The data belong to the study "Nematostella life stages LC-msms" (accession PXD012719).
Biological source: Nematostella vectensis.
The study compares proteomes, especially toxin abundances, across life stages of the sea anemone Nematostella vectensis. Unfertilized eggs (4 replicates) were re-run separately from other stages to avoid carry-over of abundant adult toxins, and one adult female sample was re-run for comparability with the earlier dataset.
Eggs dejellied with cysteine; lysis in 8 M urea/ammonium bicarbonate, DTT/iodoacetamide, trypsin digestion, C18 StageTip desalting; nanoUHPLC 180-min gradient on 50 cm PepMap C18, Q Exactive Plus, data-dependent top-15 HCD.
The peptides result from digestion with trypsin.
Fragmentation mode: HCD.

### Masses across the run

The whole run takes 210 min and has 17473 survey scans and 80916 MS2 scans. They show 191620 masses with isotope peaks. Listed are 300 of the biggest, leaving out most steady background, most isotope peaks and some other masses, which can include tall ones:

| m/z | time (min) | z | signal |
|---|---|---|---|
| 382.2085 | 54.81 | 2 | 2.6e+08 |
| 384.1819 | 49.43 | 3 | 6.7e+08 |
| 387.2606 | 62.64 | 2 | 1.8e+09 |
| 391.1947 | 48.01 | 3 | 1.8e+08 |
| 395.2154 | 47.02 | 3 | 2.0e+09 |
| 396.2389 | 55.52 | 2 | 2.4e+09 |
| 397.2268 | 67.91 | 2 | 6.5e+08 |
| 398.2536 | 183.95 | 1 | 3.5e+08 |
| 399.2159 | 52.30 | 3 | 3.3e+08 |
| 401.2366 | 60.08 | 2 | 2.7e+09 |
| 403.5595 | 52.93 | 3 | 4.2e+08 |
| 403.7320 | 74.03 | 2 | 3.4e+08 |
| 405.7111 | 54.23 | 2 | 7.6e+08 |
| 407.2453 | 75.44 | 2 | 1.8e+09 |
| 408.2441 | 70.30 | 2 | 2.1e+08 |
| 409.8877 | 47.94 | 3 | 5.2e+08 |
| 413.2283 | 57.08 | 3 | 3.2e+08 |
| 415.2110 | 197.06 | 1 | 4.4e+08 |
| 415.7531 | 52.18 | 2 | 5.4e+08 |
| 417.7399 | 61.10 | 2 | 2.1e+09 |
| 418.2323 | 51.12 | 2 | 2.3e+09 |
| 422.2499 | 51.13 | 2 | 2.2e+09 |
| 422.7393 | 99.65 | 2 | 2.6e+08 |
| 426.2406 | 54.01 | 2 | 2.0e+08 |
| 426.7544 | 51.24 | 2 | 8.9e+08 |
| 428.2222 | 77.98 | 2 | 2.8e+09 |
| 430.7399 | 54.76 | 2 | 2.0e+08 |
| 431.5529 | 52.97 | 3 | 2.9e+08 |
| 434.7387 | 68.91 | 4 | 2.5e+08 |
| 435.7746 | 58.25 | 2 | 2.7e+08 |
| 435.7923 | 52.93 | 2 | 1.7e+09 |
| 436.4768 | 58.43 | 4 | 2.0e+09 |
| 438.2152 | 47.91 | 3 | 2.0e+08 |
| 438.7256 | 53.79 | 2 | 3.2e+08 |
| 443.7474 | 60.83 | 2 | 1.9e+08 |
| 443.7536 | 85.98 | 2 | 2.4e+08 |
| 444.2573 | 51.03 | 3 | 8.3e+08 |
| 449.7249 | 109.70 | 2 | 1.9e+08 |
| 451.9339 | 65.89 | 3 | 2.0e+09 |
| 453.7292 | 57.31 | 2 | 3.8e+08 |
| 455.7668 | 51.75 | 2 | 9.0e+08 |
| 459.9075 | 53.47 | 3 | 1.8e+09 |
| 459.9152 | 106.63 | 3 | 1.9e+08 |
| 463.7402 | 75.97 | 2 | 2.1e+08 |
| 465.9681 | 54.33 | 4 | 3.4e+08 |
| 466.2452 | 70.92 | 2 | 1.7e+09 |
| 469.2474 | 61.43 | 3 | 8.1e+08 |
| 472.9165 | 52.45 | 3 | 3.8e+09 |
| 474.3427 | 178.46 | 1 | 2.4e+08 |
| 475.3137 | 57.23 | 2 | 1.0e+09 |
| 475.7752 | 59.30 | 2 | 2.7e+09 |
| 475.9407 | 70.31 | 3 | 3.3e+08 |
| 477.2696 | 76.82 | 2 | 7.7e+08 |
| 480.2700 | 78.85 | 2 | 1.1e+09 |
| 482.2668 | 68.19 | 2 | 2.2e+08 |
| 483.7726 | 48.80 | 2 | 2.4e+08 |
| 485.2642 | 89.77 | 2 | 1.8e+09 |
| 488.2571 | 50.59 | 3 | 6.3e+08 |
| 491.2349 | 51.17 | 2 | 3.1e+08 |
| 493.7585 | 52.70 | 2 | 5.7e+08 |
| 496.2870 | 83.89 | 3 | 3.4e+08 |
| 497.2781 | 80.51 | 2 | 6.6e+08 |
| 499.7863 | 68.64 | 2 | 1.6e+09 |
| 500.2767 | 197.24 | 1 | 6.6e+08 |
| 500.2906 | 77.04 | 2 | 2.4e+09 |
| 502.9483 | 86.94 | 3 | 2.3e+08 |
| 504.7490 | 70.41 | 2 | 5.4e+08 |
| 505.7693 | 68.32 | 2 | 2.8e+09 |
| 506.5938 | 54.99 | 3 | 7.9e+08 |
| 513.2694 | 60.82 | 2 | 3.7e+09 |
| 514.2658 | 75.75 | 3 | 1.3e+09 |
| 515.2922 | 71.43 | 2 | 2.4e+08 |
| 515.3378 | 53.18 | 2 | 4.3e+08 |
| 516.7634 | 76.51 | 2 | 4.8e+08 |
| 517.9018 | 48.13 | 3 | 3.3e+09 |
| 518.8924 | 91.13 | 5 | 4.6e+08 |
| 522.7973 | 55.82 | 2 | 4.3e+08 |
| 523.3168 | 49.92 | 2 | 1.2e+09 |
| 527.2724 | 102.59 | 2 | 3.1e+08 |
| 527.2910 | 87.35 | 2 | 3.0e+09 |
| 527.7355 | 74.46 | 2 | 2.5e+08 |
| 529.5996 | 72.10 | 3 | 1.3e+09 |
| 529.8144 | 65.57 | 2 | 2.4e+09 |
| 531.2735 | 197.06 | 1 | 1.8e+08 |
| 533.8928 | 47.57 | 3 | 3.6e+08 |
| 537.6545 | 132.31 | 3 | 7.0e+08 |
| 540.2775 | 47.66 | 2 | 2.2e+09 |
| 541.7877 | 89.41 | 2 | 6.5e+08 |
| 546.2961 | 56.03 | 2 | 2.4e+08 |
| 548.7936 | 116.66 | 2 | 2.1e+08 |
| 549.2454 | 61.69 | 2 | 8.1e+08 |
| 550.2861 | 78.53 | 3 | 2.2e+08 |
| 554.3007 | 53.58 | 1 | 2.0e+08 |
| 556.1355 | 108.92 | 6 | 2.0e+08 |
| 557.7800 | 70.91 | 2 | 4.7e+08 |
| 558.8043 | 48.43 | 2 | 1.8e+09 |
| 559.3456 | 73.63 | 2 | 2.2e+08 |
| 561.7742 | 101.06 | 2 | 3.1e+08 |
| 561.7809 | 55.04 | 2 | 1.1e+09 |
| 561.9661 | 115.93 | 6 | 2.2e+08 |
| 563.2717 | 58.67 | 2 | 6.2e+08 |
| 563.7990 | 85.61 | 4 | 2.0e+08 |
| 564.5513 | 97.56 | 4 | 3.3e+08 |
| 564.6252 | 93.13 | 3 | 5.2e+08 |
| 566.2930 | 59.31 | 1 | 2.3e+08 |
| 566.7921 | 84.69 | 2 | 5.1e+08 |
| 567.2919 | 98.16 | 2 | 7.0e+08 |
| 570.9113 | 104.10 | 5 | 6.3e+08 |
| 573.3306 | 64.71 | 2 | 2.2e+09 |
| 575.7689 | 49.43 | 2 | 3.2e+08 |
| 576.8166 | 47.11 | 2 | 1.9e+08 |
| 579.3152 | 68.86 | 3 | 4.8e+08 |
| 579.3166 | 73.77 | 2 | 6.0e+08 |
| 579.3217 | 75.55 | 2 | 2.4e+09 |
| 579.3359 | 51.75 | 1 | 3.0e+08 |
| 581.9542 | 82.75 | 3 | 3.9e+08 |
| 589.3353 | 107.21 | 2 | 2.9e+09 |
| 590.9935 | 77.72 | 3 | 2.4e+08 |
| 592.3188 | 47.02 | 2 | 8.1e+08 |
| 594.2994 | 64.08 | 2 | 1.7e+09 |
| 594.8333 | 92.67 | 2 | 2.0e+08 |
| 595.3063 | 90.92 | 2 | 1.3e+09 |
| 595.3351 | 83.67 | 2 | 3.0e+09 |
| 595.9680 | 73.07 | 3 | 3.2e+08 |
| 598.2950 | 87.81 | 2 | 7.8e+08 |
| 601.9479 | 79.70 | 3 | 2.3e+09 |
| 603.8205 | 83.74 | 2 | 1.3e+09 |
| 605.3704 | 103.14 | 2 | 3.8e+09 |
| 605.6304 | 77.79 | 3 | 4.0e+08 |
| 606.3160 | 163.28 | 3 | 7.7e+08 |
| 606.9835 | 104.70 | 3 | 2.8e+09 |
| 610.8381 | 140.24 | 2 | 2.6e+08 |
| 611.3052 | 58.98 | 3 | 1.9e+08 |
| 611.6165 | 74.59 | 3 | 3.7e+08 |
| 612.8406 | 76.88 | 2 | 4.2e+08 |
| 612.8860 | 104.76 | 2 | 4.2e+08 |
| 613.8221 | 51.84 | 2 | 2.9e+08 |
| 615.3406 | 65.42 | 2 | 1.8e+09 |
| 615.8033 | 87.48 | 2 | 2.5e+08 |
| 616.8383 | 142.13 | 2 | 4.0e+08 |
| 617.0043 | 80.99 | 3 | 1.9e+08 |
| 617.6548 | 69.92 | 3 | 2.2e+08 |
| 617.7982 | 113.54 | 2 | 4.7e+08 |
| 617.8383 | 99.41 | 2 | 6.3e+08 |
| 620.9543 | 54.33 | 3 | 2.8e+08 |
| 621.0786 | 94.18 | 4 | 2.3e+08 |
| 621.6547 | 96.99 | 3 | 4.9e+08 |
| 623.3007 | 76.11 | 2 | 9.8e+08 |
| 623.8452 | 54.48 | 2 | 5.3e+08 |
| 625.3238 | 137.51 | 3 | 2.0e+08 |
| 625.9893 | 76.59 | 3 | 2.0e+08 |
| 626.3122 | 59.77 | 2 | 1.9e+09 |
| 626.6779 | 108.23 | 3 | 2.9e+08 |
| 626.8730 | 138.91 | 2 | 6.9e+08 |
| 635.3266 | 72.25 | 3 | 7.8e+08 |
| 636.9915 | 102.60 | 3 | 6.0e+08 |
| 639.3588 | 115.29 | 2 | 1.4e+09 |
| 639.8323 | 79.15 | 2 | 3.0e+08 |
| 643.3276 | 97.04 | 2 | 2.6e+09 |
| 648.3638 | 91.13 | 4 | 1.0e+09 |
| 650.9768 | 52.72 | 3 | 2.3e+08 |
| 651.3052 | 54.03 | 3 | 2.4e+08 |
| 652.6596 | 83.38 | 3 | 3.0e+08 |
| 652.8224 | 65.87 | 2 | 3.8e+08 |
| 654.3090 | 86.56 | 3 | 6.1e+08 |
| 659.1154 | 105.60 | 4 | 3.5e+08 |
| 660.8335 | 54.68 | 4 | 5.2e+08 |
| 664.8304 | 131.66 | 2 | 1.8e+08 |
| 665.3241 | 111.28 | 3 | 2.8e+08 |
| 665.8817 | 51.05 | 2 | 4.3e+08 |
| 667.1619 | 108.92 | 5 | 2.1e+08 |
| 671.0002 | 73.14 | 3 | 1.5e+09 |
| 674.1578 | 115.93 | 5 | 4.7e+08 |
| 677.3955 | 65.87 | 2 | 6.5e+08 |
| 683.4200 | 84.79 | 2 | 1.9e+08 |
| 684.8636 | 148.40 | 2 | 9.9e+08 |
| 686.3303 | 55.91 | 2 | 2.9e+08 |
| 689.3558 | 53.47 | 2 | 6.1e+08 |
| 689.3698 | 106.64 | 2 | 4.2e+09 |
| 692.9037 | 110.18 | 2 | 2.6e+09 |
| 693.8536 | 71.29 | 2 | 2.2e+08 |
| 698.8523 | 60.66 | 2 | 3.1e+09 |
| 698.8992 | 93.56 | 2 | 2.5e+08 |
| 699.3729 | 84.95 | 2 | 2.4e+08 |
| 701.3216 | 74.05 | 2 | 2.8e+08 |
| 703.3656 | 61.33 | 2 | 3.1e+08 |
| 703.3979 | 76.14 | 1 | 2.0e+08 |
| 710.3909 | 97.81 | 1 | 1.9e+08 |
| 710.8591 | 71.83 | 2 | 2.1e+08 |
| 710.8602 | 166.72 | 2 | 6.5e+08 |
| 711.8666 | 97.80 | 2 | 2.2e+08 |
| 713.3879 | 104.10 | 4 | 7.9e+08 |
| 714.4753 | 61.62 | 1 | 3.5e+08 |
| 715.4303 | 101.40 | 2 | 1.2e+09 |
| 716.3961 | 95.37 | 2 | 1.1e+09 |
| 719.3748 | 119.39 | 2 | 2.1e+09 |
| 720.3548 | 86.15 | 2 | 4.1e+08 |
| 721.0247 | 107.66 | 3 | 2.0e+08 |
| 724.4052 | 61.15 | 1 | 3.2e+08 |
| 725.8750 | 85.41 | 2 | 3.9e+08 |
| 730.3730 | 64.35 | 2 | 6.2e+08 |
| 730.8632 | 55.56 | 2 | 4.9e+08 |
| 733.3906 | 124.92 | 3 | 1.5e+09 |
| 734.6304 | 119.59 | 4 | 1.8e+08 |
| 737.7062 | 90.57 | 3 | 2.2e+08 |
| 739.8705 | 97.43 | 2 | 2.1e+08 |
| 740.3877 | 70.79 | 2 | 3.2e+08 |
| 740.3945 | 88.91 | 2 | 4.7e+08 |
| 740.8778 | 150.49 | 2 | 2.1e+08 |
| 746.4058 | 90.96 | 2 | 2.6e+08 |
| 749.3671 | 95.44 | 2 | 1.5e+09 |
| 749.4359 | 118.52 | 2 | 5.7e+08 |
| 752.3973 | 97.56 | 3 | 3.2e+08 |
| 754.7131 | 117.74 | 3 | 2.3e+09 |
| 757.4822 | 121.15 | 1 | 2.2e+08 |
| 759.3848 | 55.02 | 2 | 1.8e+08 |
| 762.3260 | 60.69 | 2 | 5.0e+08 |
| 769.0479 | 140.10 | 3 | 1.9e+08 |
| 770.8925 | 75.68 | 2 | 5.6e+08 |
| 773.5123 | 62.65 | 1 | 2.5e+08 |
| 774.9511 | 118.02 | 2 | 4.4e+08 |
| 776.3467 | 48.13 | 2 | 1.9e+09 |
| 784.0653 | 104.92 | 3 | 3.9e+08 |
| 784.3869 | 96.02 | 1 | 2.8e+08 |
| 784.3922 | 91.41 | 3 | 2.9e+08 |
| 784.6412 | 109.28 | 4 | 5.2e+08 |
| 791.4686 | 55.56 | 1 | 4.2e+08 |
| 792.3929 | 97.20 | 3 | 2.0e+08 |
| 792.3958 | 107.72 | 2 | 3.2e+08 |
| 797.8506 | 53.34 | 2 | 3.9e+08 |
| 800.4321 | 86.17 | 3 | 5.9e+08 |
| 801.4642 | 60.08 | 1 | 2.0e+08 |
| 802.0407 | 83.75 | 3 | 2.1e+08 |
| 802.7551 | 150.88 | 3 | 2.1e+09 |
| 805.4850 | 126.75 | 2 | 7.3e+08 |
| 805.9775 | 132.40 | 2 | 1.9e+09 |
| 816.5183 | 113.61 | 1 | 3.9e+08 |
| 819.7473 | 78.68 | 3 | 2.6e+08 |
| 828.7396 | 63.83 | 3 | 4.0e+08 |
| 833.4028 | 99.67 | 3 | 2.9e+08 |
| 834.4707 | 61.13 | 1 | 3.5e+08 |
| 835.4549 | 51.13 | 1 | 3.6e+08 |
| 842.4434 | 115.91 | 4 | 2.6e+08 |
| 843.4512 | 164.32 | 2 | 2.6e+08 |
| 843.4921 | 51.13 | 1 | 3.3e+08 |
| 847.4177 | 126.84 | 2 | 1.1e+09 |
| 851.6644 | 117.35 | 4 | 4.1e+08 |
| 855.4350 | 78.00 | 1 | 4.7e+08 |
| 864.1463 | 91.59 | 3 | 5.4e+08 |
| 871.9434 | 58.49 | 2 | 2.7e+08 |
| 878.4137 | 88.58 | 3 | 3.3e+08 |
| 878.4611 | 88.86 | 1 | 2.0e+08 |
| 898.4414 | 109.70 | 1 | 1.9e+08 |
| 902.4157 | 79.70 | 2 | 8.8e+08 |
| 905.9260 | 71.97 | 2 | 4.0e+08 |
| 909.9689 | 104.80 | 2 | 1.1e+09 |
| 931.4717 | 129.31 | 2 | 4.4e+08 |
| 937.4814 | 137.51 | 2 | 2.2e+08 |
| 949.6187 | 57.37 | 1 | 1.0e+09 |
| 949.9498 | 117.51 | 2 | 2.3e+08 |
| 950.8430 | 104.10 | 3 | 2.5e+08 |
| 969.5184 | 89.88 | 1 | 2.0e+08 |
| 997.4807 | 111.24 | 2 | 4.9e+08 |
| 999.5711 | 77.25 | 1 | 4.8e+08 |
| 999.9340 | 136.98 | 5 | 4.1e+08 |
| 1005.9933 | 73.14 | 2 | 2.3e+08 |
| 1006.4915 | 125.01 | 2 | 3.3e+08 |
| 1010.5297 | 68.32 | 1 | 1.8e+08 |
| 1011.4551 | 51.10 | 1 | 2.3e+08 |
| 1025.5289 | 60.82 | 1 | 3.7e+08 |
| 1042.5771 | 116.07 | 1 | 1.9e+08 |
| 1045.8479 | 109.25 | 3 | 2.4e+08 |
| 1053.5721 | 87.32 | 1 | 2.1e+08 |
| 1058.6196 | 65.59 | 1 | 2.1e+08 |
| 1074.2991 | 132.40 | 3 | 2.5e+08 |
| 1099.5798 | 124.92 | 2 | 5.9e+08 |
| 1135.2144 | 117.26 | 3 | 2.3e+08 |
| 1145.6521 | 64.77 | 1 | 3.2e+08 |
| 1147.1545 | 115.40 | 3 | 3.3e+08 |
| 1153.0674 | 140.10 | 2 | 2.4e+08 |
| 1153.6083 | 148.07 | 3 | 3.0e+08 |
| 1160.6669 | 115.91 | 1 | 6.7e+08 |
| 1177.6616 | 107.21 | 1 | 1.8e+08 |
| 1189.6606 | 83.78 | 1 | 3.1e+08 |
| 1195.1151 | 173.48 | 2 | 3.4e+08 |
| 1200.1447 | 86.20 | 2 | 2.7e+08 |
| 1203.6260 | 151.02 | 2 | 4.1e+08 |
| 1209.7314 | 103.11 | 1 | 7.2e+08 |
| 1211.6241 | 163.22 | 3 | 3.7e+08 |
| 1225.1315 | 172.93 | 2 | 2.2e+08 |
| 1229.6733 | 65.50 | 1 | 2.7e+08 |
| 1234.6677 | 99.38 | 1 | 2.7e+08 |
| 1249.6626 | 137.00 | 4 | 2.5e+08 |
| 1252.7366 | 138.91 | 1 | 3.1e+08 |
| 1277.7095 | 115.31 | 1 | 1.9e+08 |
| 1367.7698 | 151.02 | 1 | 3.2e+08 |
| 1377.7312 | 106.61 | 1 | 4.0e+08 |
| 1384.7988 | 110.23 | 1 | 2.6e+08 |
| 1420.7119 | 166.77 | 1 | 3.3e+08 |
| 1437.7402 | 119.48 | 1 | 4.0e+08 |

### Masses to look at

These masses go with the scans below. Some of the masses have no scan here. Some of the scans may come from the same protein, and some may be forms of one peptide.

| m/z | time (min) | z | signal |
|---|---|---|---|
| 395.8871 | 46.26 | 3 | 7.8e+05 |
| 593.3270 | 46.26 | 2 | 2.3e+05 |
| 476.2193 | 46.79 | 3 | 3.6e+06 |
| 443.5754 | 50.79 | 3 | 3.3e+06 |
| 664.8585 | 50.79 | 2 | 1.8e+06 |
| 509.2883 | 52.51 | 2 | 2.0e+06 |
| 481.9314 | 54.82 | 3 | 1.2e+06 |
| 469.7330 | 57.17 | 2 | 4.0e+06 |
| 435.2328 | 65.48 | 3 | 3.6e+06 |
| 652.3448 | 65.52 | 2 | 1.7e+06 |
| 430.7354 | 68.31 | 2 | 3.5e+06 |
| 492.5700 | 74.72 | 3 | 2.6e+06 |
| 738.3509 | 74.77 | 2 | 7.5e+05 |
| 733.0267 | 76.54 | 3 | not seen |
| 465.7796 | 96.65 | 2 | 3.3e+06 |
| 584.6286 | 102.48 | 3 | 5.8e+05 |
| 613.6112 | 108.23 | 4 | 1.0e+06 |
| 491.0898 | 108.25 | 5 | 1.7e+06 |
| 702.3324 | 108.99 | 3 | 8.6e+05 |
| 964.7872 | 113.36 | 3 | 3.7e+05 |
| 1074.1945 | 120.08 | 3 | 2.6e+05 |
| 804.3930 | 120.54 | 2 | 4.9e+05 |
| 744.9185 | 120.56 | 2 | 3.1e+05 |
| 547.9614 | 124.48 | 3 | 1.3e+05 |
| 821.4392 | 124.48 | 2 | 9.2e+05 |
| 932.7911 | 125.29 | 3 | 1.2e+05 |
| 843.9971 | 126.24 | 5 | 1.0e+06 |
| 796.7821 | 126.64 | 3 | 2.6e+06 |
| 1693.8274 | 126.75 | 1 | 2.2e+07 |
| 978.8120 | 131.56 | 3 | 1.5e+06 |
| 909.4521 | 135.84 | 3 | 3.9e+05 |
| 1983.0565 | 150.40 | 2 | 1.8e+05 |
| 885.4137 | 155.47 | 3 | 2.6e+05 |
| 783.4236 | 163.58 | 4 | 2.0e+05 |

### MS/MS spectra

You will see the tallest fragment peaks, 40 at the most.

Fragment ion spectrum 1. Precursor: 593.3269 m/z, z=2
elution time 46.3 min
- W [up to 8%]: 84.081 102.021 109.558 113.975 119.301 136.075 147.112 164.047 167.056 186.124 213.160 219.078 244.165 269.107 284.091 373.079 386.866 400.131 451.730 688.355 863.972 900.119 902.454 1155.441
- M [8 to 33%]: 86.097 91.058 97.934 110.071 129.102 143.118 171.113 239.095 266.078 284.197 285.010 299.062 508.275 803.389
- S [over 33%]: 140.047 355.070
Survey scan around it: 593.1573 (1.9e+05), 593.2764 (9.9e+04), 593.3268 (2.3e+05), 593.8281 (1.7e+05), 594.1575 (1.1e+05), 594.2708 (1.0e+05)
Peak identities: 84.08 [imm. K-NH3], 86.10 [imm. L/I], 129.10 [y1-H2O], 143.12 [a2], 147.11 [y1], 171.11 [b2], 244.17 [y2], 284.20 [b3], 451.73 [y8^2], 508.28 [y9^2], 688.36 [y6], 803.39 [y7], 902.45 [y8]
Possible sequences:
  AVLVDKDNSPK (99%)
Source protein: 3-hydroxyisobutyryl-CoA hydrolase, mitochondrial (NEMVEDRAFT_v1g158887, A7RHZ5)

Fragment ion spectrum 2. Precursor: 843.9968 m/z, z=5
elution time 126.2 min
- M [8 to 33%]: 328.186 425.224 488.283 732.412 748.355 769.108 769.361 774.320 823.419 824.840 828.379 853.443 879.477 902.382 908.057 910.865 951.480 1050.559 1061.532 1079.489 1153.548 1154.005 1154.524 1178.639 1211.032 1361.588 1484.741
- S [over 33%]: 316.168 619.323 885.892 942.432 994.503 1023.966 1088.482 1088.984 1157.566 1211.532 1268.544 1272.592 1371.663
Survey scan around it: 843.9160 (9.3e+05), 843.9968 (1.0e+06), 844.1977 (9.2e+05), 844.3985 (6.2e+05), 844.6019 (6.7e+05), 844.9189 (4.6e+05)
Peak identities: 316.17 [int(MAL)], 619.32 [y5], 748.36 [y13^2], 828.38 [y14^2], 853.44 [y7], 885.89 [y15^2], 908.06 [y22^3], 942.43 [y16^2], 1023.97 [y17^2], 1061.53 [y9], 1079.49 [y18-H2O^2], 1088.48 [y18^2], 1088.98 [y18^2 isotope], 1154.01 [y19^2], 1178.64 [b11], 1211.03 [y20^2], 1211.53 [y20^2 isotope], 1268.54 [y21^2], 1361.59 [y22^2]
Possible sequences:
  VKPPLVTAEDQMALWDNMEYIDC(cam)FATDHAPHTIEEK selected as M+1 (90%)
Source protein: Multifunctional protein CAD (NEMVEDRAFT_v1g189113, A7SF31)

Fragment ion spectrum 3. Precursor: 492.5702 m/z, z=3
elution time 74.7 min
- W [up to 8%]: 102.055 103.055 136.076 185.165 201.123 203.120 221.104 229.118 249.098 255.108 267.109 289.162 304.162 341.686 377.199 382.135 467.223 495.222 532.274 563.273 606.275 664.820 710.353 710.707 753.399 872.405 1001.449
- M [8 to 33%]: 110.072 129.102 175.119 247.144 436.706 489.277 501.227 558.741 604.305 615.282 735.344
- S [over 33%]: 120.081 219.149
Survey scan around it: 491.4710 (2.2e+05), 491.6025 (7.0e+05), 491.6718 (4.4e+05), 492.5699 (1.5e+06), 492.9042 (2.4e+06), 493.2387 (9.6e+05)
Peak identities: 102.06 [imm. E], 110.07 [imm. H], 120.08 [imm. F], 175.12 [y1], 201.12 [int(SI)], 219.15 [a2], 229.12 [int(LD)], 247.14 [b2], 249.10 [int(EH-H2O)], 267.11 [int(EH)], 289.16 [y2], 382.14 [int(DEH)], 436.71 [b7^2], 489.28 [y4], 495.22 [int(LDEH)], 501.23 [y8^2], 558.74 [y9^2], 604.31 [b5], 606.28 [y10-H2O^2], 615.28 [y10^2], 664.82 [y11^2], 735.34 [y6], 872.41 [b7], 1001.45 [y8]
Possible sequences:
  FVLDEHMDSINR (99%)
Source protein: 3-hydroxyisobutyryl-CoA hydrolase, mitochondrial (NEMVEDRAFT_v1g158887, A7RHZ5)

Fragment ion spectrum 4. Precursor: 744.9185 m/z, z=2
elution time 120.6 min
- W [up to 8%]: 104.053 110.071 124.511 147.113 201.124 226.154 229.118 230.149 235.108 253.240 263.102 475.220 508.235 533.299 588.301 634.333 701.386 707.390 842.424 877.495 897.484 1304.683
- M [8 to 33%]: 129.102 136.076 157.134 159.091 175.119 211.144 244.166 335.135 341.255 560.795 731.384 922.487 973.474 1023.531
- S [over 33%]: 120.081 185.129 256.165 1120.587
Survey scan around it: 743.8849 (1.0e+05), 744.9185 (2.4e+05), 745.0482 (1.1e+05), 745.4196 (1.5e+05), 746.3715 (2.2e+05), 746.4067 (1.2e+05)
Peak identities: 120.08 [imm. F], 129.10 [y1-H2O], 147.11 [y1], 157.13 [a2], 185.13 [b2], 201.12 [int(LS)], 211.14 [int(LP)], 256.17 [b3], 475.22 [int(PTFE)], 560.80 [y10^2], 588.30 [int(PTFEI)], 701.39 [int(PTFEIL)], 922.49 [y8], 1023.53 [y9], 1120.59 [y10]
Possible sequences:
  ALALPTFEILSGEK (99%)
Source protein: Transportin-3 (NEMVEDRAFT_v1g174976, A7SW84)

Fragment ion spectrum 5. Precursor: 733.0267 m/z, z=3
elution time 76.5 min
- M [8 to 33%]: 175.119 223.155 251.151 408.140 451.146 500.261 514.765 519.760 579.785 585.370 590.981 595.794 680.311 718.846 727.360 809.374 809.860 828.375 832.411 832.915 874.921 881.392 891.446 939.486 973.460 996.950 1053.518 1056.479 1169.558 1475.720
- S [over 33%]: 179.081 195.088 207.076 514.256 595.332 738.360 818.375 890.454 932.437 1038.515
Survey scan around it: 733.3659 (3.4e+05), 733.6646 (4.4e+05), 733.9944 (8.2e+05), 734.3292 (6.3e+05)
Peak identities: 175.12 [y1], 223.16 [a2], 251.15 [b2], 514.26 [b8^2], 519.76 [y9^2], 579.79 [b9^2], 680.31 [b5], 828.38 [y7], 890.45 [b7], 973.46 [y16^2], 1038.52 [y9], 1169.56 [y10]
Possible sequences:
  HLENWPLHMPIVC(cam)HAEGR selected as M+1 (90%)
Source protein: Multifunctional protein CAD (NEMVEDRAFT_v1g189113, A7SF31)

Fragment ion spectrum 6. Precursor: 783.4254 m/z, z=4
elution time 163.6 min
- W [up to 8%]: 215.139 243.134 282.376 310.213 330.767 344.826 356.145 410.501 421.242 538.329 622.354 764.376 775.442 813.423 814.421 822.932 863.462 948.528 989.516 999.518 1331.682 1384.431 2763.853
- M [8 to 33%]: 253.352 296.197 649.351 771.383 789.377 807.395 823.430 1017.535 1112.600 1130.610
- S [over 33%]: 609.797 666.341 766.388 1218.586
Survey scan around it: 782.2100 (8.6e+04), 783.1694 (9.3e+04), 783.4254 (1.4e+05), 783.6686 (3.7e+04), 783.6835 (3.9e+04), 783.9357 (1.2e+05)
Peak identities: 215.14 [int(LT)], 243.13 [int(LE)], 310.21 [int(VLP)], 356.15 [int(PEE)], 609.80 [y10^2], 649.35 [y5], 666.34 [y11^2], 764.38 [y6], 766.39 [y13^2], 789.38 [b8-H2O], 807.40 [b8], 814.42 [y14-NH3^2], 822.93 [y14^2], 823.43 [y14^2 isotope], 863.46 [y7], 999.52 [b10-H2O], 1017.54 [b10], 1112.60 [b11-H2O], 1130.61 [b11], 1218.59 [y10], 1331.68 [y11]
Possible sequences:
  FGSSVESLPLLLELLTVLPEEVDSHHLR selected as M+1 (90%)
Source protein: Transportin-3 (NEMVEDRAFT_v1g174976, A7SW84)

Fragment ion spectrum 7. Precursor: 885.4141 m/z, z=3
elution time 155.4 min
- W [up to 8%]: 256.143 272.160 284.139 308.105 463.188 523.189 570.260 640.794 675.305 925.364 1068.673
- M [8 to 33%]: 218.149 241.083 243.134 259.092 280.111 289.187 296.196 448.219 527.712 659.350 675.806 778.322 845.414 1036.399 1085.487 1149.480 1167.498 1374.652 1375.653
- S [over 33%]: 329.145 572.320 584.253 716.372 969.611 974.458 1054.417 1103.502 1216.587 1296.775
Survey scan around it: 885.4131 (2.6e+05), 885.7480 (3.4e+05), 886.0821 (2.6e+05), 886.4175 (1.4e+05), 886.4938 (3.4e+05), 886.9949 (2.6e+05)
Peak identities: 218.15 [y2], 241.08 [int(EE-H2O)], 243.13 [int(EI)], 256.14 [int(PW-CO)], 259.09 [int(EE)], 272.16 [y3-NH3], 280.11 [a2], 284.14 [int(PW)], 289.19 [y3], 308.11 [b2], 572.32 [y5], 659.35 [y6], 716.37 [y7], 778.32 [b7-H2O], 845.41 [y8], 925.36 [b8], 974.46 [y9], 1036.40 [b9-H2O], 1054.42 [b9], 1085.49 [y10-H2O], 1103.50 [y10], 1149.48 [b10-H2O], 1167.50 [b10], 1216.59 [y11], 1374.65 [y13], 1375.65 [y13 isotope]
Possible sequences:
  C(cam)FSQSSVEEIISALEEEGSPWAAK (99%)
Source protein: 3-hydroxyisobutyryl-CoA hydrolase, mitochondrial (NEMVEDRAFT_v1g158887, A7RHZ5)

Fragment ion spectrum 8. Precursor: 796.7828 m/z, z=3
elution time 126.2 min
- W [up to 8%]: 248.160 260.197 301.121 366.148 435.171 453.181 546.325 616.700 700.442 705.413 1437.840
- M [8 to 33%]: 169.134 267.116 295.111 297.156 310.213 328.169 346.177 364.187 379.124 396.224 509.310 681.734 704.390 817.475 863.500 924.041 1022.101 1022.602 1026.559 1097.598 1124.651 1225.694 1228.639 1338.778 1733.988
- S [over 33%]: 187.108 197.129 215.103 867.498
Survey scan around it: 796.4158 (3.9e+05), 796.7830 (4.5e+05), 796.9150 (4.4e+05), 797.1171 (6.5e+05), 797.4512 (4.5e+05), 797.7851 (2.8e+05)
Peak identities: 169.13 [int(PV-CO)], 187.11 [a2], 197.13 [int(PV)], 215.10 [b2], 248.16 [y2], 297.16 [int(PAQ)], 310.21 [int(PVI)], 328.17 [int(VMP)], 396.22 [int(PAQV)], 509.31 [int(PAQVI)], 546.33 [y5], 681.73 [y20^3], 704.39 [y7], 817.48 [y8], 867.50 [y17^2], 924.04 [y18^2], 1022.10 [y20^2], 1022.60 [y20^2 isotope], 1124.65 [y11], 1225.69 [y12], 1338.78 [y13], 1437.84 [y14], 1733.99 [y17]
Possible sequences:
  DVMPVIPAQVITGHILSAGQLTK (99%)
Source protein: Multifunctional protein CAD (NEMVEDRAFT_v1g189113, A7SF31)

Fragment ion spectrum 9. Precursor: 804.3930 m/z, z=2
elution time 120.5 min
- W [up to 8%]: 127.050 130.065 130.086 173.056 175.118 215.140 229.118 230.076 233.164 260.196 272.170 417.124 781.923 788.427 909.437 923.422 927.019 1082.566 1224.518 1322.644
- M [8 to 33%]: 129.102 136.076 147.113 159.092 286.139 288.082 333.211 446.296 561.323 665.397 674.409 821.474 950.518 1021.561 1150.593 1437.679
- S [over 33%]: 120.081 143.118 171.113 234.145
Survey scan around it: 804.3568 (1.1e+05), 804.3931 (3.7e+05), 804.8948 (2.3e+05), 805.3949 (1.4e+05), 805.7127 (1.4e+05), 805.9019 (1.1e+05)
Peak identities: 120.08 [imm. F], 129.10 [y1-H2O], 130.09 [y1-NH3], 143.12 [a2], 147.11 [y1], 171.11 [b2], 173.06 [int(DG)], 229.12 [int(ID)], 234.15 [y2], 286.14 [b3], 288.08 [int(DGD)], 333.21 [y3], 417.12 [int(DGDE)], 446.30 [y4], 561.32 [y5], 674.41 [y6], 821.47 [y7], 950.52 [y8], 1021.56 [y9], 1150.59 [y10], 1322.64 [y12], 1437.68 [y13]
Possible sequences:
  GIDGDEAEFLDLVSK (99%)
Source protein: FAM192A/Fyv6 N-terminal domain-containing protein (NEMVEDRAFT_v1g119244, A7SI62)

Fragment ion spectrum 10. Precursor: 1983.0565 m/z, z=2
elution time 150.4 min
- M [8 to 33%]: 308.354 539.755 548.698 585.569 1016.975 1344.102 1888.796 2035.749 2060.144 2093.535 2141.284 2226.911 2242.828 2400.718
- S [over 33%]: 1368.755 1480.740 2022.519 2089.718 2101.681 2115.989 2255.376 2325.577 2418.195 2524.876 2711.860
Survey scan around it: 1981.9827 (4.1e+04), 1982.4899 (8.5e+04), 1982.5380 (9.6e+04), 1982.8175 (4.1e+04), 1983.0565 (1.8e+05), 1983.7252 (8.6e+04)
Peak identities: no ion series assigned
Possible sequences: no peptide assigned

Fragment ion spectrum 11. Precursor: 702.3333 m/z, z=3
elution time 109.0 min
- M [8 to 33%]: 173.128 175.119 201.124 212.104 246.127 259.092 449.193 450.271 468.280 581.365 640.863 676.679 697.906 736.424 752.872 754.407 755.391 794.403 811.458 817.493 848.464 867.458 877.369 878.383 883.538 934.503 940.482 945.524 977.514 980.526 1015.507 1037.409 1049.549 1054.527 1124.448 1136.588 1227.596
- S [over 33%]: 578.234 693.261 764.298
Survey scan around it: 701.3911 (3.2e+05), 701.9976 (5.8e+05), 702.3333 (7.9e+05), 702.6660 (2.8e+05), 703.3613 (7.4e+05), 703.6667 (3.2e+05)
Peak identities: 173.13 [int(SI-CO)], 175.12 [y1], 201.12 [int(SI)], 449.19 [y3], 450.27 [b5-H2O], 468.28 [b5], 578.23 [y4], 581.37 [b6], 693.26 [y5], 764.30 [y6], 867.46 [b9], 877.37 [y7], 980.53 [b10], 1037.41 [y8], 1049.55 [b11-H2O], 1124.45 [y9], 1227.60 [b12]
Possible sequences:
  IGPSILNGDLSC(cam)LADEC(cam)NR selected as M+1 (99%)
Source protein: Ribulose-phosphate 3-epimerase (NEMVEDRAFT_v1g158372, A7RGK6)

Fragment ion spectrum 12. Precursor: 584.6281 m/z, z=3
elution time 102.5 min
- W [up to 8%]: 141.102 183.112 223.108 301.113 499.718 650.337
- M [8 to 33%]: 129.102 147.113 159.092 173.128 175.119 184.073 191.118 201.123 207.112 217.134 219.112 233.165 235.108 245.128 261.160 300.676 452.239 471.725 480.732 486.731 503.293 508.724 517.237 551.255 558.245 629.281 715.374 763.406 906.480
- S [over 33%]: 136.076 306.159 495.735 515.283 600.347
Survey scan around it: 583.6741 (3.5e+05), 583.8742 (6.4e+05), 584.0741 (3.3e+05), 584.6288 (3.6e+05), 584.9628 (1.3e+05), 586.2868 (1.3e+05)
Peak identities: 175.12 [y1], 301.11 [b2], 306.16 [y2], 551.26 [b4], 558.25 [y4], 629.28 [y5], 763.41 [b6]
Possible sequences:
  (carb)-EQLHVIFNVAHDMR (85%)
  FAGQYLENLDPSQLR selected as M+1 (10%)
Source protein: Multifunctional protein CAD (NEMVEDRAFT_v1g189113, A7SF31)

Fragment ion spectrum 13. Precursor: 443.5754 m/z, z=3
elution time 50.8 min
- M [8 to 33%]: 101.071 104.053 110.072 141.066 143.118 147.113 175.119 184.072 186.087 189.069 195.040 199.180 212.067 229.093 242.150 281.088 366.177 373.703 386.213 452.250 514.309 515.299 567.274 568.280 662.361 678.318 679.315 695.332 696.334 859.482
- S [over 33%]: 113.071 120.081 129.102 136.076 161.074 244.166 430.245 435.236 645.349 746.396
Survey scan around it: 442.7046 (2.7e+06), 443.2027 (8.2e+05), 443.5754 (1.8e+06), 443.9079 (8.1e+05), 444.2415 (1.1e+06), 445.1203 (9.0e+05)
Peak identities: 104.05 [imm. M], 129.10 [y1-H2O], 147.11 [y1], 212.07 [b2-NH3], 229.09 [b2], 242.15 [int(AGI)], 244.17 [y2], 373.70 [y6^2], 430.25 [y7^2], 514.31 [y4], 515.30 [y9^2], 645.35 [y5], 746.40 [y6], 859.48 [y7]
Possible sequences:
  NNAGIITMNRPK (99%)
Source protein: 3-hydroxyisobutyryl-CoA hydrolase, mitochondrial (NEMVEDRAFT_v1g158887, A7RHZ5)

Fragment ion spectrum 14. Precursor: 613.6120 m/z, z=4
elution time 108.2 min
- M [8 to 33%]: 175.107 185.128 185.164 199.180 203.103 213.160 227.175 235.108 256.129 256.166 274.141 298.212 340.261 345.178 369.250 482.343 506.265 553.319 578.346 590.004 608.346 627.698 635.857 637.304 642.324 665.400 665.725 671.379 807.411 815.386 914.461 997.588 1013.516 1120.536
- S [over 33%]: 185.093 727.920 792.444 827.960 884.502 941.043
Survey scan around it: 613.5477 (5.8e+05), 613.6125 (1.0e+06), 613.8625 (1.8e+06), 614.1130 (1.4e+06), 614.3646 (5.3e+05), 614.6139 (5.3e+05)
Peak identities: 175.11 [a2], 185.09 [b2-H2O], 185.13 [int(AI)], 199.18 [int(IL-CO)], 203.10 [b2], 227.18 [int(IL)], 256.13 [b3-H2O], 256.17 [int(AAI)], 274.14 [b3], 298.21 [int(AIL)], 340.26 [int(ILL)], 345.18 [b4], 369.25 [int(AAIL)], 553.32 [y5], 578.35 [y10^2], 590.00 [y16^3], 627.70 [y17^3], 635.86 [y11^2], 665.40 [y18^3], 671.38 [y12^2], 727.92 [y13^2], 792.44 [y14^2], 827.96 [y15^2], 884.50 [y16^2], 941.04 [y17^2], 997.59 [b10]
Possible sequences:
  TTAAILLLAELADRPVHIAHVAR (99%)
Source protein: Multifunctional protein CAD (NEMVEDRAFT_v1g189113, A7SF31)

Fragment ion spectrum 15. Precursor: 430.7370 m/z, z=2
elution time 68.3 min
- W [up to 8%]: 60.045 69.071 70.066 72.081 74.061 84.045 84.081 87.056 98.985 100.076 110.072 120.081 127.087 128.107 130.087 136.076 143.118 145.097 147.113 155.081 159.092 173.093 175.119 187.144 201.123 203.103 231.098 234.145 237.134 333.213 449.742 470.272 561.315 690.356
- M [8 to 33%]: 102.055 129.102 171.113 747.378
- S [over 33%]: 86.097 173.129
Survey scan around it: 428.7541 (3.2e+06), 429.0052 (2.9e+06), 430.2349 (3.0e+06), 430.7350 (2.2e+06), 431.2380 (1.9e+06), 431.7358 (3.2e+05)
Peak identities: 60.05 [imm. S], 84.05 [imm. E-H2O], 86.10 [imm. L/I], 102.06 [imm. E], 143.12 [a2], 159.09 [imm. W], 171.11 [b2], 175.12 [y1], 561.32 [y4], 690.36 [y5], 747.38 [y6]
Possible sequences:
  IGESWIR (95%)
Source protein: Multifunctional protein CAD (NEMVEDRAFT_v1g189113, A7SF31)

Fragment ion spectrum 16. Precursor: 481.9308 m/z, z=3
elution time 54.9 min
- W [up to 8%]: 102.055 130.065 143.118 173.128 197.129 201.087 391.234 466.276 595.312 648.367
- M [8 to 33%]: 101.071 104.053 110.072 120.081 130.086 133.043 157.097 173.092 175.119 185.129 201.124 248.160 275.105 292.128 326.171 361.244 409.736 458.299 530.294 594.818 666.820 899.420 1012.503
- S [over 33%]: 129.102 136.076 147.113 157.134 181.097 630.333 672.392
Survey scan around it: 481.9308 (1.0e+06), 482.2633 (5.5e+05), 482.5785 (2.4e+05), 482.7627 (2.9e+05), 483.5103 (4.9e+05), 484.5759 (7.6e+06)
Peak identities: 102.06 [imm. E], 129.10 [y1-H2O], 130.09 [y1-NH3], 147.11 [y1], 157.13 [a2], 185.13 [b2], 248.16 [y2], 361.24 [y3], 530.29 [y10^2], 594.82 [y11^2], 630.33 [y12^2]
Possible sequences:
  AIAEAGLRGEDLTK (90%)
Source protein: 3-hydroxyisobutyryl-CoA hydrolase, mitochondrial (NEMVEDRAFT_v1g158887, A7RHZ5)

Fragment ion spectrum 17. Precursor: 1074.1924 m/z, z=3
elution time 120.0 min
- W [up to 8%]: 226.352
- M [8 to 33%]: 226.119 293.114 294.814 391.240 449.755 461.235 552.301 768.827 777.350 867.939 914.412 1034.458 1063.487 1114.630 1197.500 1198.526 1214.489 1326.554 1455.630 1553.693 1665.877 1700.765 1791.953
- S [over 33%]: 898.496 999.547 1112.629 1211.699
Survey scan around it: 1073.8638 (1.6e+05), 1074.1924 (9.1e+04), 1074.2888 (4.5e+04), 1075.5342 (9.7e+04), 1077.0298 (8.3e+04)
Peak identities: 226.12 [int(PQ)], 293.11 [int(EY)], 449.76 [y8^2], 461.24 [y4], 768.83 [b12-NH3^2], 777.35 [b12^2], 898.50 [y8], 914.41 [b15-NH3^2], 999.55 [y9], 1034.46 [b8], 1112.63 [y10], 1197.50 [b9], 1211.70 [y11], 1326.55 [b10], 1553.69 [b12], 1665.88 [y15], 1700.77 [b13]
Possible sequences:
  ERFNTQEEYEQVFGSYVITPQVLNEAK selected as M+2 (90%)
Source protein: Multifunctional protein CAD (NEMVEDRAFT_v1g189113, A7SF31)

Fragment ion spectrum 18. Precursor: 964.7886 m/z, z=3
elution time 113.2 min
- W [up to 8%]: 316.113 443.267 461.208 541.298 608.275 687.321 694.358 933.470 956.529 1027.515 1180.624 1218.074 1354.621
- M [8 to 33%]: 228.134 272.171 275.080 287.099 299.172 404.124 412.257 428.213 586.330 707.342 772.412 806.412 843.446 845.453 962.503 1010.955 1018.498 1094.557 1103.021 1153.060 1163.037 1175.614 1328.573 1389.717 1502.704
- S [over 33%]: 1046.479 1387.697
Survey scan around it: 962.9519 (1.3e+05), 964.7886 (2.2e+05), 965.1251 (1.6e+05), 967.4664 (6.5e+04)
Peak identities: no ion series assigned
Possible sequences: no peptide assigned

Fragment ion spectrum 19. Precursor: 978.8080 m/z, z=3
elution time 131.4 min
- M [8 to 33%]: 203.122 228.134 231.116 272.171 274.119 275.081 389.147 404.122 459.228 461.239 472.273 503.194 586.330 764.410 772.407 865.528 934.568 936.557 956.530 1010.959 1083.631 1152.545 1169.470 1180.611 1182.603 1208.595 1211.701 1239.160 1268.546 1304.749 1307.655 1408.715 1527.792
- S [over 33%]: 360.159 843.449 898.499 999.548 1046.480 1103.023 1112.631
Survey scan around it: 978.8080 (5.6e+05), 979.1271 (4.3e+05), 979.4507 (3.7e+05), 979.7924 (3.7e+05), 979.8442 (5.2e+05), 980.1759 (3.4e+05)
Peak identities: 461.24 [y4], 898.50 [y8], 999.55 [y9], 1112.63 [y10], 1169.47 [b9], 1211.70 [y11], 1268.55 [b10]
Possible sequences:
  FNTQEEYEQVFGSYVITPQVLNEAK selected as M+1 (85%)
Source protein: Multifunctional protein CAD (NEMVEDRAFT_v1g189113, A7SF31)

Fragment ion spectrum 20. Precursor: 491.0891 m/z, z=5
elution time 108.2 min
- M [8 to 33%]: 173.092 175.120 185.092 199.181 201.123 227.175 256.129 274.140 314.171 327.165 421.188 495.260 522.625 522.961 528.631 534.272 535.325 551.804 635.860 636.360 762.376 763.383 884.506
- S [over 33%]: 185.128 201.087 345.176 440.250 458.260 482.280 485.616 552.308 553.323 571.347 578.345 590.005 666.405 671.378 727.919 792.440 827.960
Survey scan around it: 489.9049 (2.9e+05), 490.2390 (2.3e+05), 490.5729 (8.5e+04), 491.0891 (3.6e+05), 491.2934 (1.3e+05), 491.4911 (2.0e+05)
Same neutral mass as scan 14, in a different charge state and at about the same time. Shared peaks include scan 14's y10^2, y11^2, y12^2, y13^2, y14^2, y15^2, y16^2 and y16^3.
Peak identities: 173.09 [int(TA)], 175.12 [y1], 185.09 [b2-H2O], 185.13 [int(AI)], 199.18 [int(IL-CO)], 201.09 [int(AE)], 227.18 [int(IL)], 256.13 [b3-H2O], 274.14 [b3], 314.17 [int(LAE)], 327.17 [b4-H2O], 345.18 [b4], 440.25 [b5-H2O], 458.26 [b5], 482.28 [y4], 485.62 [y13^3], 528.63 [y14^3], 552.31 [y15^3], 553.32 [y5], 571.35 [b6], 578.35 [y10^2], 590.01 [y16^3], 635.86 [y11^2], 636.36 [y11^2 isotope], 666.41 [y6], 671.38 [y12^2], 727.92 [y13^2], 792.44 [y14^2], 827.96 [y15^2], 884.51 [y16^2]
Possible sequences:
  TTAAILLLAELADRPVHIAHVAR (99%)
Source protein: Multifunctional protein CAD (NEMVEDRAFT_v1g189113, A7SF31)

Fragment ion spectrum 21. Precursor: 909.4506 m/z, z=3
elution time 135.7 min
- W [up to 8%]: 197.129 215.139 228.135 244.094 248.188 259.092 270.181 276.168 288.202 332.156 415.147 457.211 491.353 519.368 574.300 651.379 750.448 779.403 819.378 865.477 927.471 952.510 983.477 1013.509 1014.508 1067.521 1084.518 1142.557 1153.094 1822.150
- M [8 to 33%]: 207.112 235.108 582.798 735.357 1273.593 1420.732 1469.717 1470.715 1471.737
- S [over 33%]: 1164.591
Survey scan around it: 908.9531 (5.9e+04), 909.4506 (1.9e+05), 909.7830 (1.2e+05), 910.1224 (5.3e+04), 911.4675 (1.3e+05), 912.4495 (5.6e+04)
Peak identities: 228.14 [int(VQ)], 259.09 [int(EE)], 270.18 [b3], 276.17 [y2], 415.15 [int(PDSD)], 582.80 [y10^2], 651.38 [y5], 750.45 [y6], 819.38 [b7], 865.48 [y7], 952.51 [y8], 1067.52 [y9], 1164.59 [y10]
Possible sequences:
  GIVQEEYTSLEEALPDSDVLYVTR (90%)
Source protein: Multifunctional protein CAD (NEMVEDRAFT_v1g189113, A7SF31)

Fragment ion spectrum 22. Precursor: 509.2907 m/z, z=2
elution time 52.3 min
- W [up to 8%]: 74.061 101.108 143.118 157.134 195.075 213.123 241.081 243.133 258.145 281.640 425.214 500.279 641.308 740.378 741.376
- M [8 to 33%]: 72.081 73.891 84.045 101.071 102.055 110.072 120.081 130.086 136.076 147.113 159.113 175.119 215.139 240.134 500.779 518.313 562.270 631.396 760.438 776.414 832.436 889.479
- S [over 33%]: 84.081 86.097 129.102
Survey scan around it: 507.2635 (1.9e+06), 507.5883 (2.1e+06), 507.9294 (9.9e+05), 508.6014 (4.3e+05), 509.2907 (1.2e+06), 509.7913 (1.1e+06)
Peak identities: 72.08 [imm. V], 84.05 [imm. E-H2O], 84.08 [imm. K-NH3], 86.10 [imm. L/I], 101.11 [a1], 102.06 [imm. E], 175.12 [y1], 240.13 [b2-H2O], 258.15 [b2], 500.78 [p-NH3^2], 518.31 [y4], 631.40 [y5], 760.44 [y6], 889.48 [y7]
Possible sequences:
  KEEIMVIR (99%)
Source protein: Multifunctional protein CAD (NEMVEDRAFT_v1g189113, A7SF31)

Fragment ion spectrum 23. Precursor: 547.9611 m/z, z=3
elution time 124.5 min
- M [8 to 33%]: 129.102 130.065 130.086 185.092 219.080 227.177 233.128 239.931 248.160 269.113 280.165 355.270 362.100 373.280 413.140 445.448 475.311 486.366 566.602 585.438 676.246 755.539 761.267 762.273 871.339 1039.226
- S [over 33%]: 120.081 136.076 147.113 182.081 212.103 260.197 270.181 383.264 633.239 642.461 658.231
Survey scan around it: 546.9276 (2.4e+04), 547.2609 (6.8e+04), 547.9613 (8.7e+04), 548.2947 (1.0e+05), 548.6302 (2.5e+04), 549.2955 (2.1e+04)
Peak identities: 129.10 [y1-H2O], 130.09 [y1-NH3], 147.11 [y1], 260.20 [y2], 270.18 [int(IGV)], 355.27 [y3-H2O], 362.10 [int(DMD)], 373.28 [y3], 383.26 [int(IGVI)], 475.31 [y9-NH3^2], 486.37 [y4], 585.44 [y5], 642.46 [y6], 658.23 [b5-H2O], 676.25 [b5], 755.54 [y7]
Possible sequences:
  QWDMDPNIGVILIK (99%)
Source protein: 3-hydroxyisobutyryl-CoA hydrolase, mitochondrial (NEMVEDRAFT_v1g158887, A7RHZ5)

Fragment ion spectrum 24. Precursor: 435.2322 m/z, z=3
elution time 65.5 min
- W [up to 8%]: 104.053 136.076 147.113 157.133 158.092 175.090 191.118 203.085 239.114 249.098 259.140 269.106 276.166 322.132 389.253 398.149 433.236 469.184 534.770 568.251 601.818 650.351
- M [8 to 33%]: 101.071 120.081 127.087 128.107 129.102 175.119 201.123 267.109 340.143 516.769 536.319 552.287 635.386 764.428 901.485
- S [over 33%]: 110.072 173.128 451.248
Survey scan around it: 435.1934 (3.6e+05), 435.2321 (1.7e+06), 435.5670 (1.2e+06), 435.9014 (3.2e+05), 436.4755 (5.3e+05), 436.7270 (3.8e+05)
Peak identities: 104.05 [imm. M], 110.07 [imm. H], 120.08 [imm. F], 158.09 [y1-NH3], 173.13 [a2], 175.09 [int(AM-CO)], 175.12 [y1], 201.12 [b2], 203.09 [int(AM)], 239.11 [int(HE-CO)], 249.10 [int(HE-H2O)], 259.14 [y2-NH3], 267.11 [int(HE)], 269.11 [int(MH)], 276.17 [y2], 340.14 [int(AMH)], 389.25 [y3], 398.15 [int(MHE)], 451.25 [y7^2], 469.18 [int(AMHE)], 516.77 [y8^2], 536.32 [y4], 552.29 [y9^2], 601.82 [y10^2], 635.39 [y5], 764.43 [y6], 901.49 [y7]
Possible sequences:
  TVAMHEVFLTR (99%)
Source protein: Sorting nexin (NEMVEDRAFT_v1g161158, A7RP73)

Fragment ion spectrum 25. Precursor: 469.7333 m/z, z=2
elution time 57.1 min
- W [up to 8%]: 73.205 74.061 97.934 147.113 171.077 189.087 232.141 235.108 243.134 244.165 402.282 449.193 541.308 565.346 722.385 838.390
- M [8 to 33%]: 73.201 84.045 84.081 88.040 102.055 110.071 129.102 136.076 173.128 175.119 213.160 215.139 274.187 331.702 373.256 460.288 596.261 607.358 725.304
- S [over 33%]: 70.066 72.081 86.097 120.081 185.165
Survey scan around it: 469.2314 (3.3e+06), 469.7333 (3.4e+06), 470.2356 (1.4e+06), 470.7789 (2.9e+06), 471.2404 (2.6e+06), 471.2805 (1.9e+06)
Peak identities: 72.08 [imm. V], 84.05 [imm. E-H2O], 88.04 [imm. D], 102.06 [a1], 120.08 [imm. F], 175.12 [y1], 189.09 [a2], 274.19 [y2], 373.26 [y3], 460.29 [y4], 607.36 [y5], 722.39 [y6]
Possible sequences:
  ESDFSVVR (99%)
Source protein: Sorting nexin (NEMVEDRAFT_v1g161158, A7RP73)

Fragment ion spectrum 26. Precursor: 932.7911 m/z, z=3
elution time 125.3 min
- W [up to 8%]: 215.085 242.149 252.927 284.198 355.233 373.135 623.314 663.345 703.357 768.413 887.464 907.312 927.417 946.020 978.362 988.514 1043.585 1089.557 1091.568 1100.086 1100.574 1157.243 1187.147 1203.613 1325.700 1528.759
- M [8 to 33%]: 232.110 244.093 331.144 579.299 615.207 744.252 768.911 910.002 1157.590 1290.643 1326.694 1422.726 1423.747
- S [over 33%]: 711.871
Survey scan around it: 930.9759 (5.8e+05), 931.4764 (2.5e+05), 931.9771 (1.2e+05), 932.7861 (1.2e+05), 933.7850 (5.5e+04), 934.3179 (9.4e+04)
Peak identities: 215.09 [a2], 242.15 [int(AGI)], 244.09 [int(EN)], 284.20 [int(GII)], 355.23 [int(AGII)], 373.14 [int(ENE)], 579.30 [y10^2], 615.21 [b5], 623.31 [y5], 663.35 [y12^2], 703.36 [y13-NH3^2], 711.87 [y13^2], 744.25 [b6], 768.41 [y14^2], 768.91 [y14^2 isotope], 907.31 [b7], 910.00 [y17^2], 978.36 [b8], 1091.57 [y20^2], 1157.59 [y10], 1422.73 [y13]
Possible sequences:
  C(pyrocam)VENEEYAGIIIPPAPPKPDFDVSR (35%)
Source protein: Sorting nexin (NEMVEDRAFT_v1g161158, A7RP73), if the peptide is right

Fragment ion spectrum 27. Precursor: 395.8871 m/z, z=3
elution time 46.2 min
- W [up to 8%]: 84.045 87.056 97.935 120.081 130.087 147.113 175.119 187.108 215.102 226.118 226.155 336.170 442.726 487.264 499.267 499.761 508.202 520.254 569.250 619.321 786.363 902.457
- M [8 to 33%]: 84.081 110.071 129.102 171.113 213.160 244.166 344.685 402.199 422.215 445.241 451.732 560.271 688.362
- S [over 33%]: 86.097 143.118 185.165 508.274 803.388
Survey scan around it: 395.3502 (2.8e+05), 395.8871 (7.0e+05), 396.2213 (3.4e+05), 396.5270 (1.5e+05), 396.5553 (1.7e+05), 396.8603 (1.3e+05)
The same neutral mass as scan 1, in a different charge state and at about the same time. The peaks in common include that scan's b2, y1, y2, y6, y7, y8, y8^2 and y9^2.
Peak identities: 84.08 [imm. K-NH3], 86.10 [imm. L/I], 87.06 [imm. N], 129.10 [y1-H2O], 130.09 [y1-NH3], 143.12 [a2], 147.11 [y1], 171.11 [b2], 185.17 [int(VL-CO)], 187.11 [int(VD-CO)], 213.16 [int(VL)], 215.10 [int(VD)], 226.16 [y2-H2O], 244.17 [y2], 336.17 [y6-NH3^2], 344.69 [y6^2], 402.20 [y7^2], 442.73 [y8-H2O^2], 445.24 [y4], 451.73 [y8^2], 499.27 [y9-H2O^2], 499.76 [y9-NH3^2], 508.27 [y9^2], 560.27 [y5], 688.36 [y6], 786.36 [y7-NH3], 803.39 [y7], 902.46 [y8]
Possible sequences:
  AVLVDKDNSPK (99%)
Source protein: 3-hydroxyisobutyryl-CoA hydrolase, mitochondrial (NEMVEDRAFT_v1g158887, A7RHZ5)

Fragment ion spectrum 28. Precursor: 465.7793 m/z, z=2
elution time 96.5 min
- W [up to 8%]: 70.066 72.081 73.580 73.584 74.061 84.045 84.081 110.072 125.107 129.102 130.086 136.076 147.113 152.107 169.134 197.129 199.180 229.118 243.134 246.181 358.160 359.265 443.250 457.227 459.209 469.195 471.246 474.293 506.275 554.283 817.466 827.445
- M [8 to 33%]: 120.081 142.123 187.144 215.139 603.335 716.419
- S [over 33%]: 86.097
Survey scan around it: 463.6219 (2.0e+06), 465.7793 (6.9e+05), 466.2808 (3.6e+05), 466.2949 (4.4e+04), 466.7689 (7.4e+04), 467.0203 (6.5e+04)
Peak identities: 72.08 [imm. V], 74.06 [imm. T], 84.05 [imm. E-H2O], 84.08 [imm. K-NH3], 86.10 [imm. L/I], 129.10 [y1-H2O], 130.09 [y1-NH3], 147.11 [y1], 187.14 [a2], 197.13 [b2-H2O], 215.14 [b2], 229.12 [int(DL)], 243.13 [int(IE)], 246.18 [y2], 358.16 [int(IED)], 359.27 [y3], 457.23 [int(EDLV)], 459.21 [int(TIED)], 471.25 [int(IEDL)], 474.29 [y4], 554.28 [b5-H2O], 603.34 [y5], 716.42 [y6], 817.47 [y7]
Possible sequences:
  LTIEDLVK (99%)
Source protein: Multifunctional protein CAD (NEMVEDRAFT_v1g189113, A7SF31)

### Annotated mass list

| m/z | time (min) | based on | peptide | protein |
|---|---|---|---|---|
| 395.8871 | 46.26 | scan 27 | AVLVDKDNSPK | 3-hydroxyisobutyryl-CoA hydrolase, mitochondrial (A7RHZ5) |
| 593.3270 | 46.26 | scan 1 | AVLVDKDNSPK | 3-hydroxyisobutyryl-CoA hydrolase, mitochondrial (A7RHZ5) |
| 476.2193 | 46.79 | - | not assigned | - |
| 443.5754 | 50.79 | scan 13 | NNAGIITMNRPK | 3-hydroxyisobutyryl-CoA hydrolase, mitochondrial (A7RHZ5) |
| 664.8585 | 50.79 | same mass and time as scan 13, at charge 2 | NNAGIITMNRPK | 3-hydroxyisobutyryl-CoA hydrolase, mitochondrial (A7RHZ5) |
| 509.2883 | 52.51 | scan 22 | KEEIMVIR | Multifunctional protein CAD (A7SF31) |
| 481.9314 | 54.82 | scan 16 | AIAEAGLRGEDLTK | 3-hydroxyisobutyryl-CoA hydrolase, mitochondrial (A7RHZ5) |
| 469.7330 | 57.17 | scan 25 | ESDFSVVR | Sorting nexin (A7RP73) |
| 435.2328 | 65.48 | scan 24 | TVAMHEVFLTR | Sorting nexin (A7RP73) |
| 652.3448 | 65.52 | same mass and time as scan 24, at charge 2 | TVAMHEVFLTR | Sorting nexin (A7RP73) |
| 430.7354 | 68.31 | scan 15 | IGESWIR | Multifunctional protein CAD (A7SF31) |
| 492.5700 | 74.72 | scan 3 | FVLDEHMDSINR | 3-hydroxyisobutyryl-CoA hydrolase, mitochondrial (A7RHZ5) |
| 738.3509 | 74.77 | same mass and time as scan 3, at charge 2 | FVLDEHMDSINR | 3-hydroxyisobutyryl-CoA hydrolase, mitochondrial (A7RHZ5) |
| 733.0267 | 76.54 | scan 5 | HLENWPLHMPIVC(cam)HAEGR selected as M+1 | Multifunctional protein CAD (A7SF31) |
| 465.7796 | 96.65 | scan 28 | LTIEDLVK | Multifunctional protein CAD (A7SF31) |
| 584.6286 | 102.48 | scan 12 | (carb)-EQLHVIFNVAHDMR | Multifunctional protein CAD (A7SF31) |
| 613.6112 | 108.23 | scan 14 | TTAAILLLAELADRPVHIAHVAR | Multifunctional protein CAD (A7SF31) |
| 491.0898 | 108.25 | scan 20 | TTAAILLLAELADRPVHIAHVAR | Multifunctional protein CAD (A7SF31) |
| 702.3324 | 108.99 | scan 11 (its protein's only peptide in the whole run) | IGPSILNGDLSC(cam)LADEC(cam)NR selected as M+1 | Ribulose-phosphate 3-epimerase (A7RGK6) (rests on one peptide) |
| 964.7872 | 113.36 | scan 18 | not assigned | - |
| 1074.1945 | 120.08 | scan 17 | ERFNTQEEYEQVFGSYVITPQVLNEAK selected as M+2 | Multifunctional protein CAD (A7SF31) |
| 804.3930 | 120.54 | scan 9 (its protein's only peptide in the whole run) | GIDGDEAEFLDLVSK | FAM192A/Fyv6 N-terminal domain-containing protein (A7SI62) (rests on one peptide) |
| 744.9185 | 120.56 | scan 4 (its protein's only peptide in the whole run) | ALALPTFEILSGEK | Transportin-3 (A7SW84) (rests on one peptide) |
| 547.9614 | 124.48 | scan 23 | QWDMDPNIGVILIK | 3-hydroxyisobutyryl-CoA hydrolase, mitochondrial (A7RHZ5) |
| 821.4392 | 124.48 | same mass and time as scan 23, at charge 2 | QWDMDPNIGVILIK | 3-hydroxyisobutyryl-CoA hydrolase, mitochondrial (A7RHZ5) |
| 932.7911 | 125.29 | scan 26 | C(pyrocam)VENEEYAGIIIPPAPPKPDFDVSR (only a guess) | Sorting nexin (A7RP73), if the peptide is right |
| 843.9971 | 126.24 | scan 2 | VKPPLVTAEDQMALWDNMEYIDC(cam)FATDHAPHTIEEK selected as M+1 | Multifunctional protein CAD (A7SF31) |
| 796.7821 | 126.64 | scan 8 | DVMPVIPAQVITGHILSAGQLTK | Multifunctional protein CAD (A7SF31) |
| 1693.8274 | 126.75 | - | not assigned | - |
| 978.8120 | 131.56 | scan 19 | FNTQEEYEQVFGSYVITPQVLNEAK selected as M+1 | Multifunctional protein CAD (A7SF31) |
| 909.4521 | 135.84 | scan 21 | GIVQEEYTSLEEALPDSDVLYVTR | Multifunctional protein CAD (A7SF31) |
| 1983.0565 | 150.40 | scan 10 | not assigned | - |
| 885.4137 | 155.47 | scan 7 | C(cam)FSQSSVEEIISALEEEGSPWAAK | 3-hydroxyisobutyryl-CoA hydrolase, mitochondrial (A7RHZ5) |
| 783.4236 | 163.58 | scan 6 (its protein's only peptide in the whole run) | FGSSVESLPLLLELLTVLPEEVDSHHLR selected as M+1 | Transportin-3 (A7SW84) (rests on one peptide) |

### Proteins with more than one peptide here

- Scans 1, 3, 7, 13, 16, 23 and 27: 6 peptides of 3-hydroxyisobutyryl-CoA hydrolase, mitochondrial (NEMVEDRAFT_v1g158887, A7RHZ5). These scans cover residues 44-55, 74-87, 102-115, 257-292 and 346-356 of its 384 residues.
- Scans 2, 5, 8, 12, 14, 15, 17, 19, 20, 21, 22 and 28: 11 peptides of Multifunctional protein CAD (NEMVEDRAFT_v1g189113, A7SF31). These scans cover residues 1586-1634, 1662-1704, 1732-1739, 1898-1934, 2109-2132 and 2136-2162 of its 2213 residues.
- Scans 4 and 6: 2 peptides of Transportin-3 (NEMVEDRAFT_v1g174976, A7SW84). These scans cover residues 136-163 and 732-745 of its 934 residues.
- Scans 24 and 25: 2 peptides of Sorting nexin (NEMVEDRAFT_v1g161158, A7RP73). These scans cover residues 49-56 and 128-138 of its 391 residues. Scan 26 may belong here too.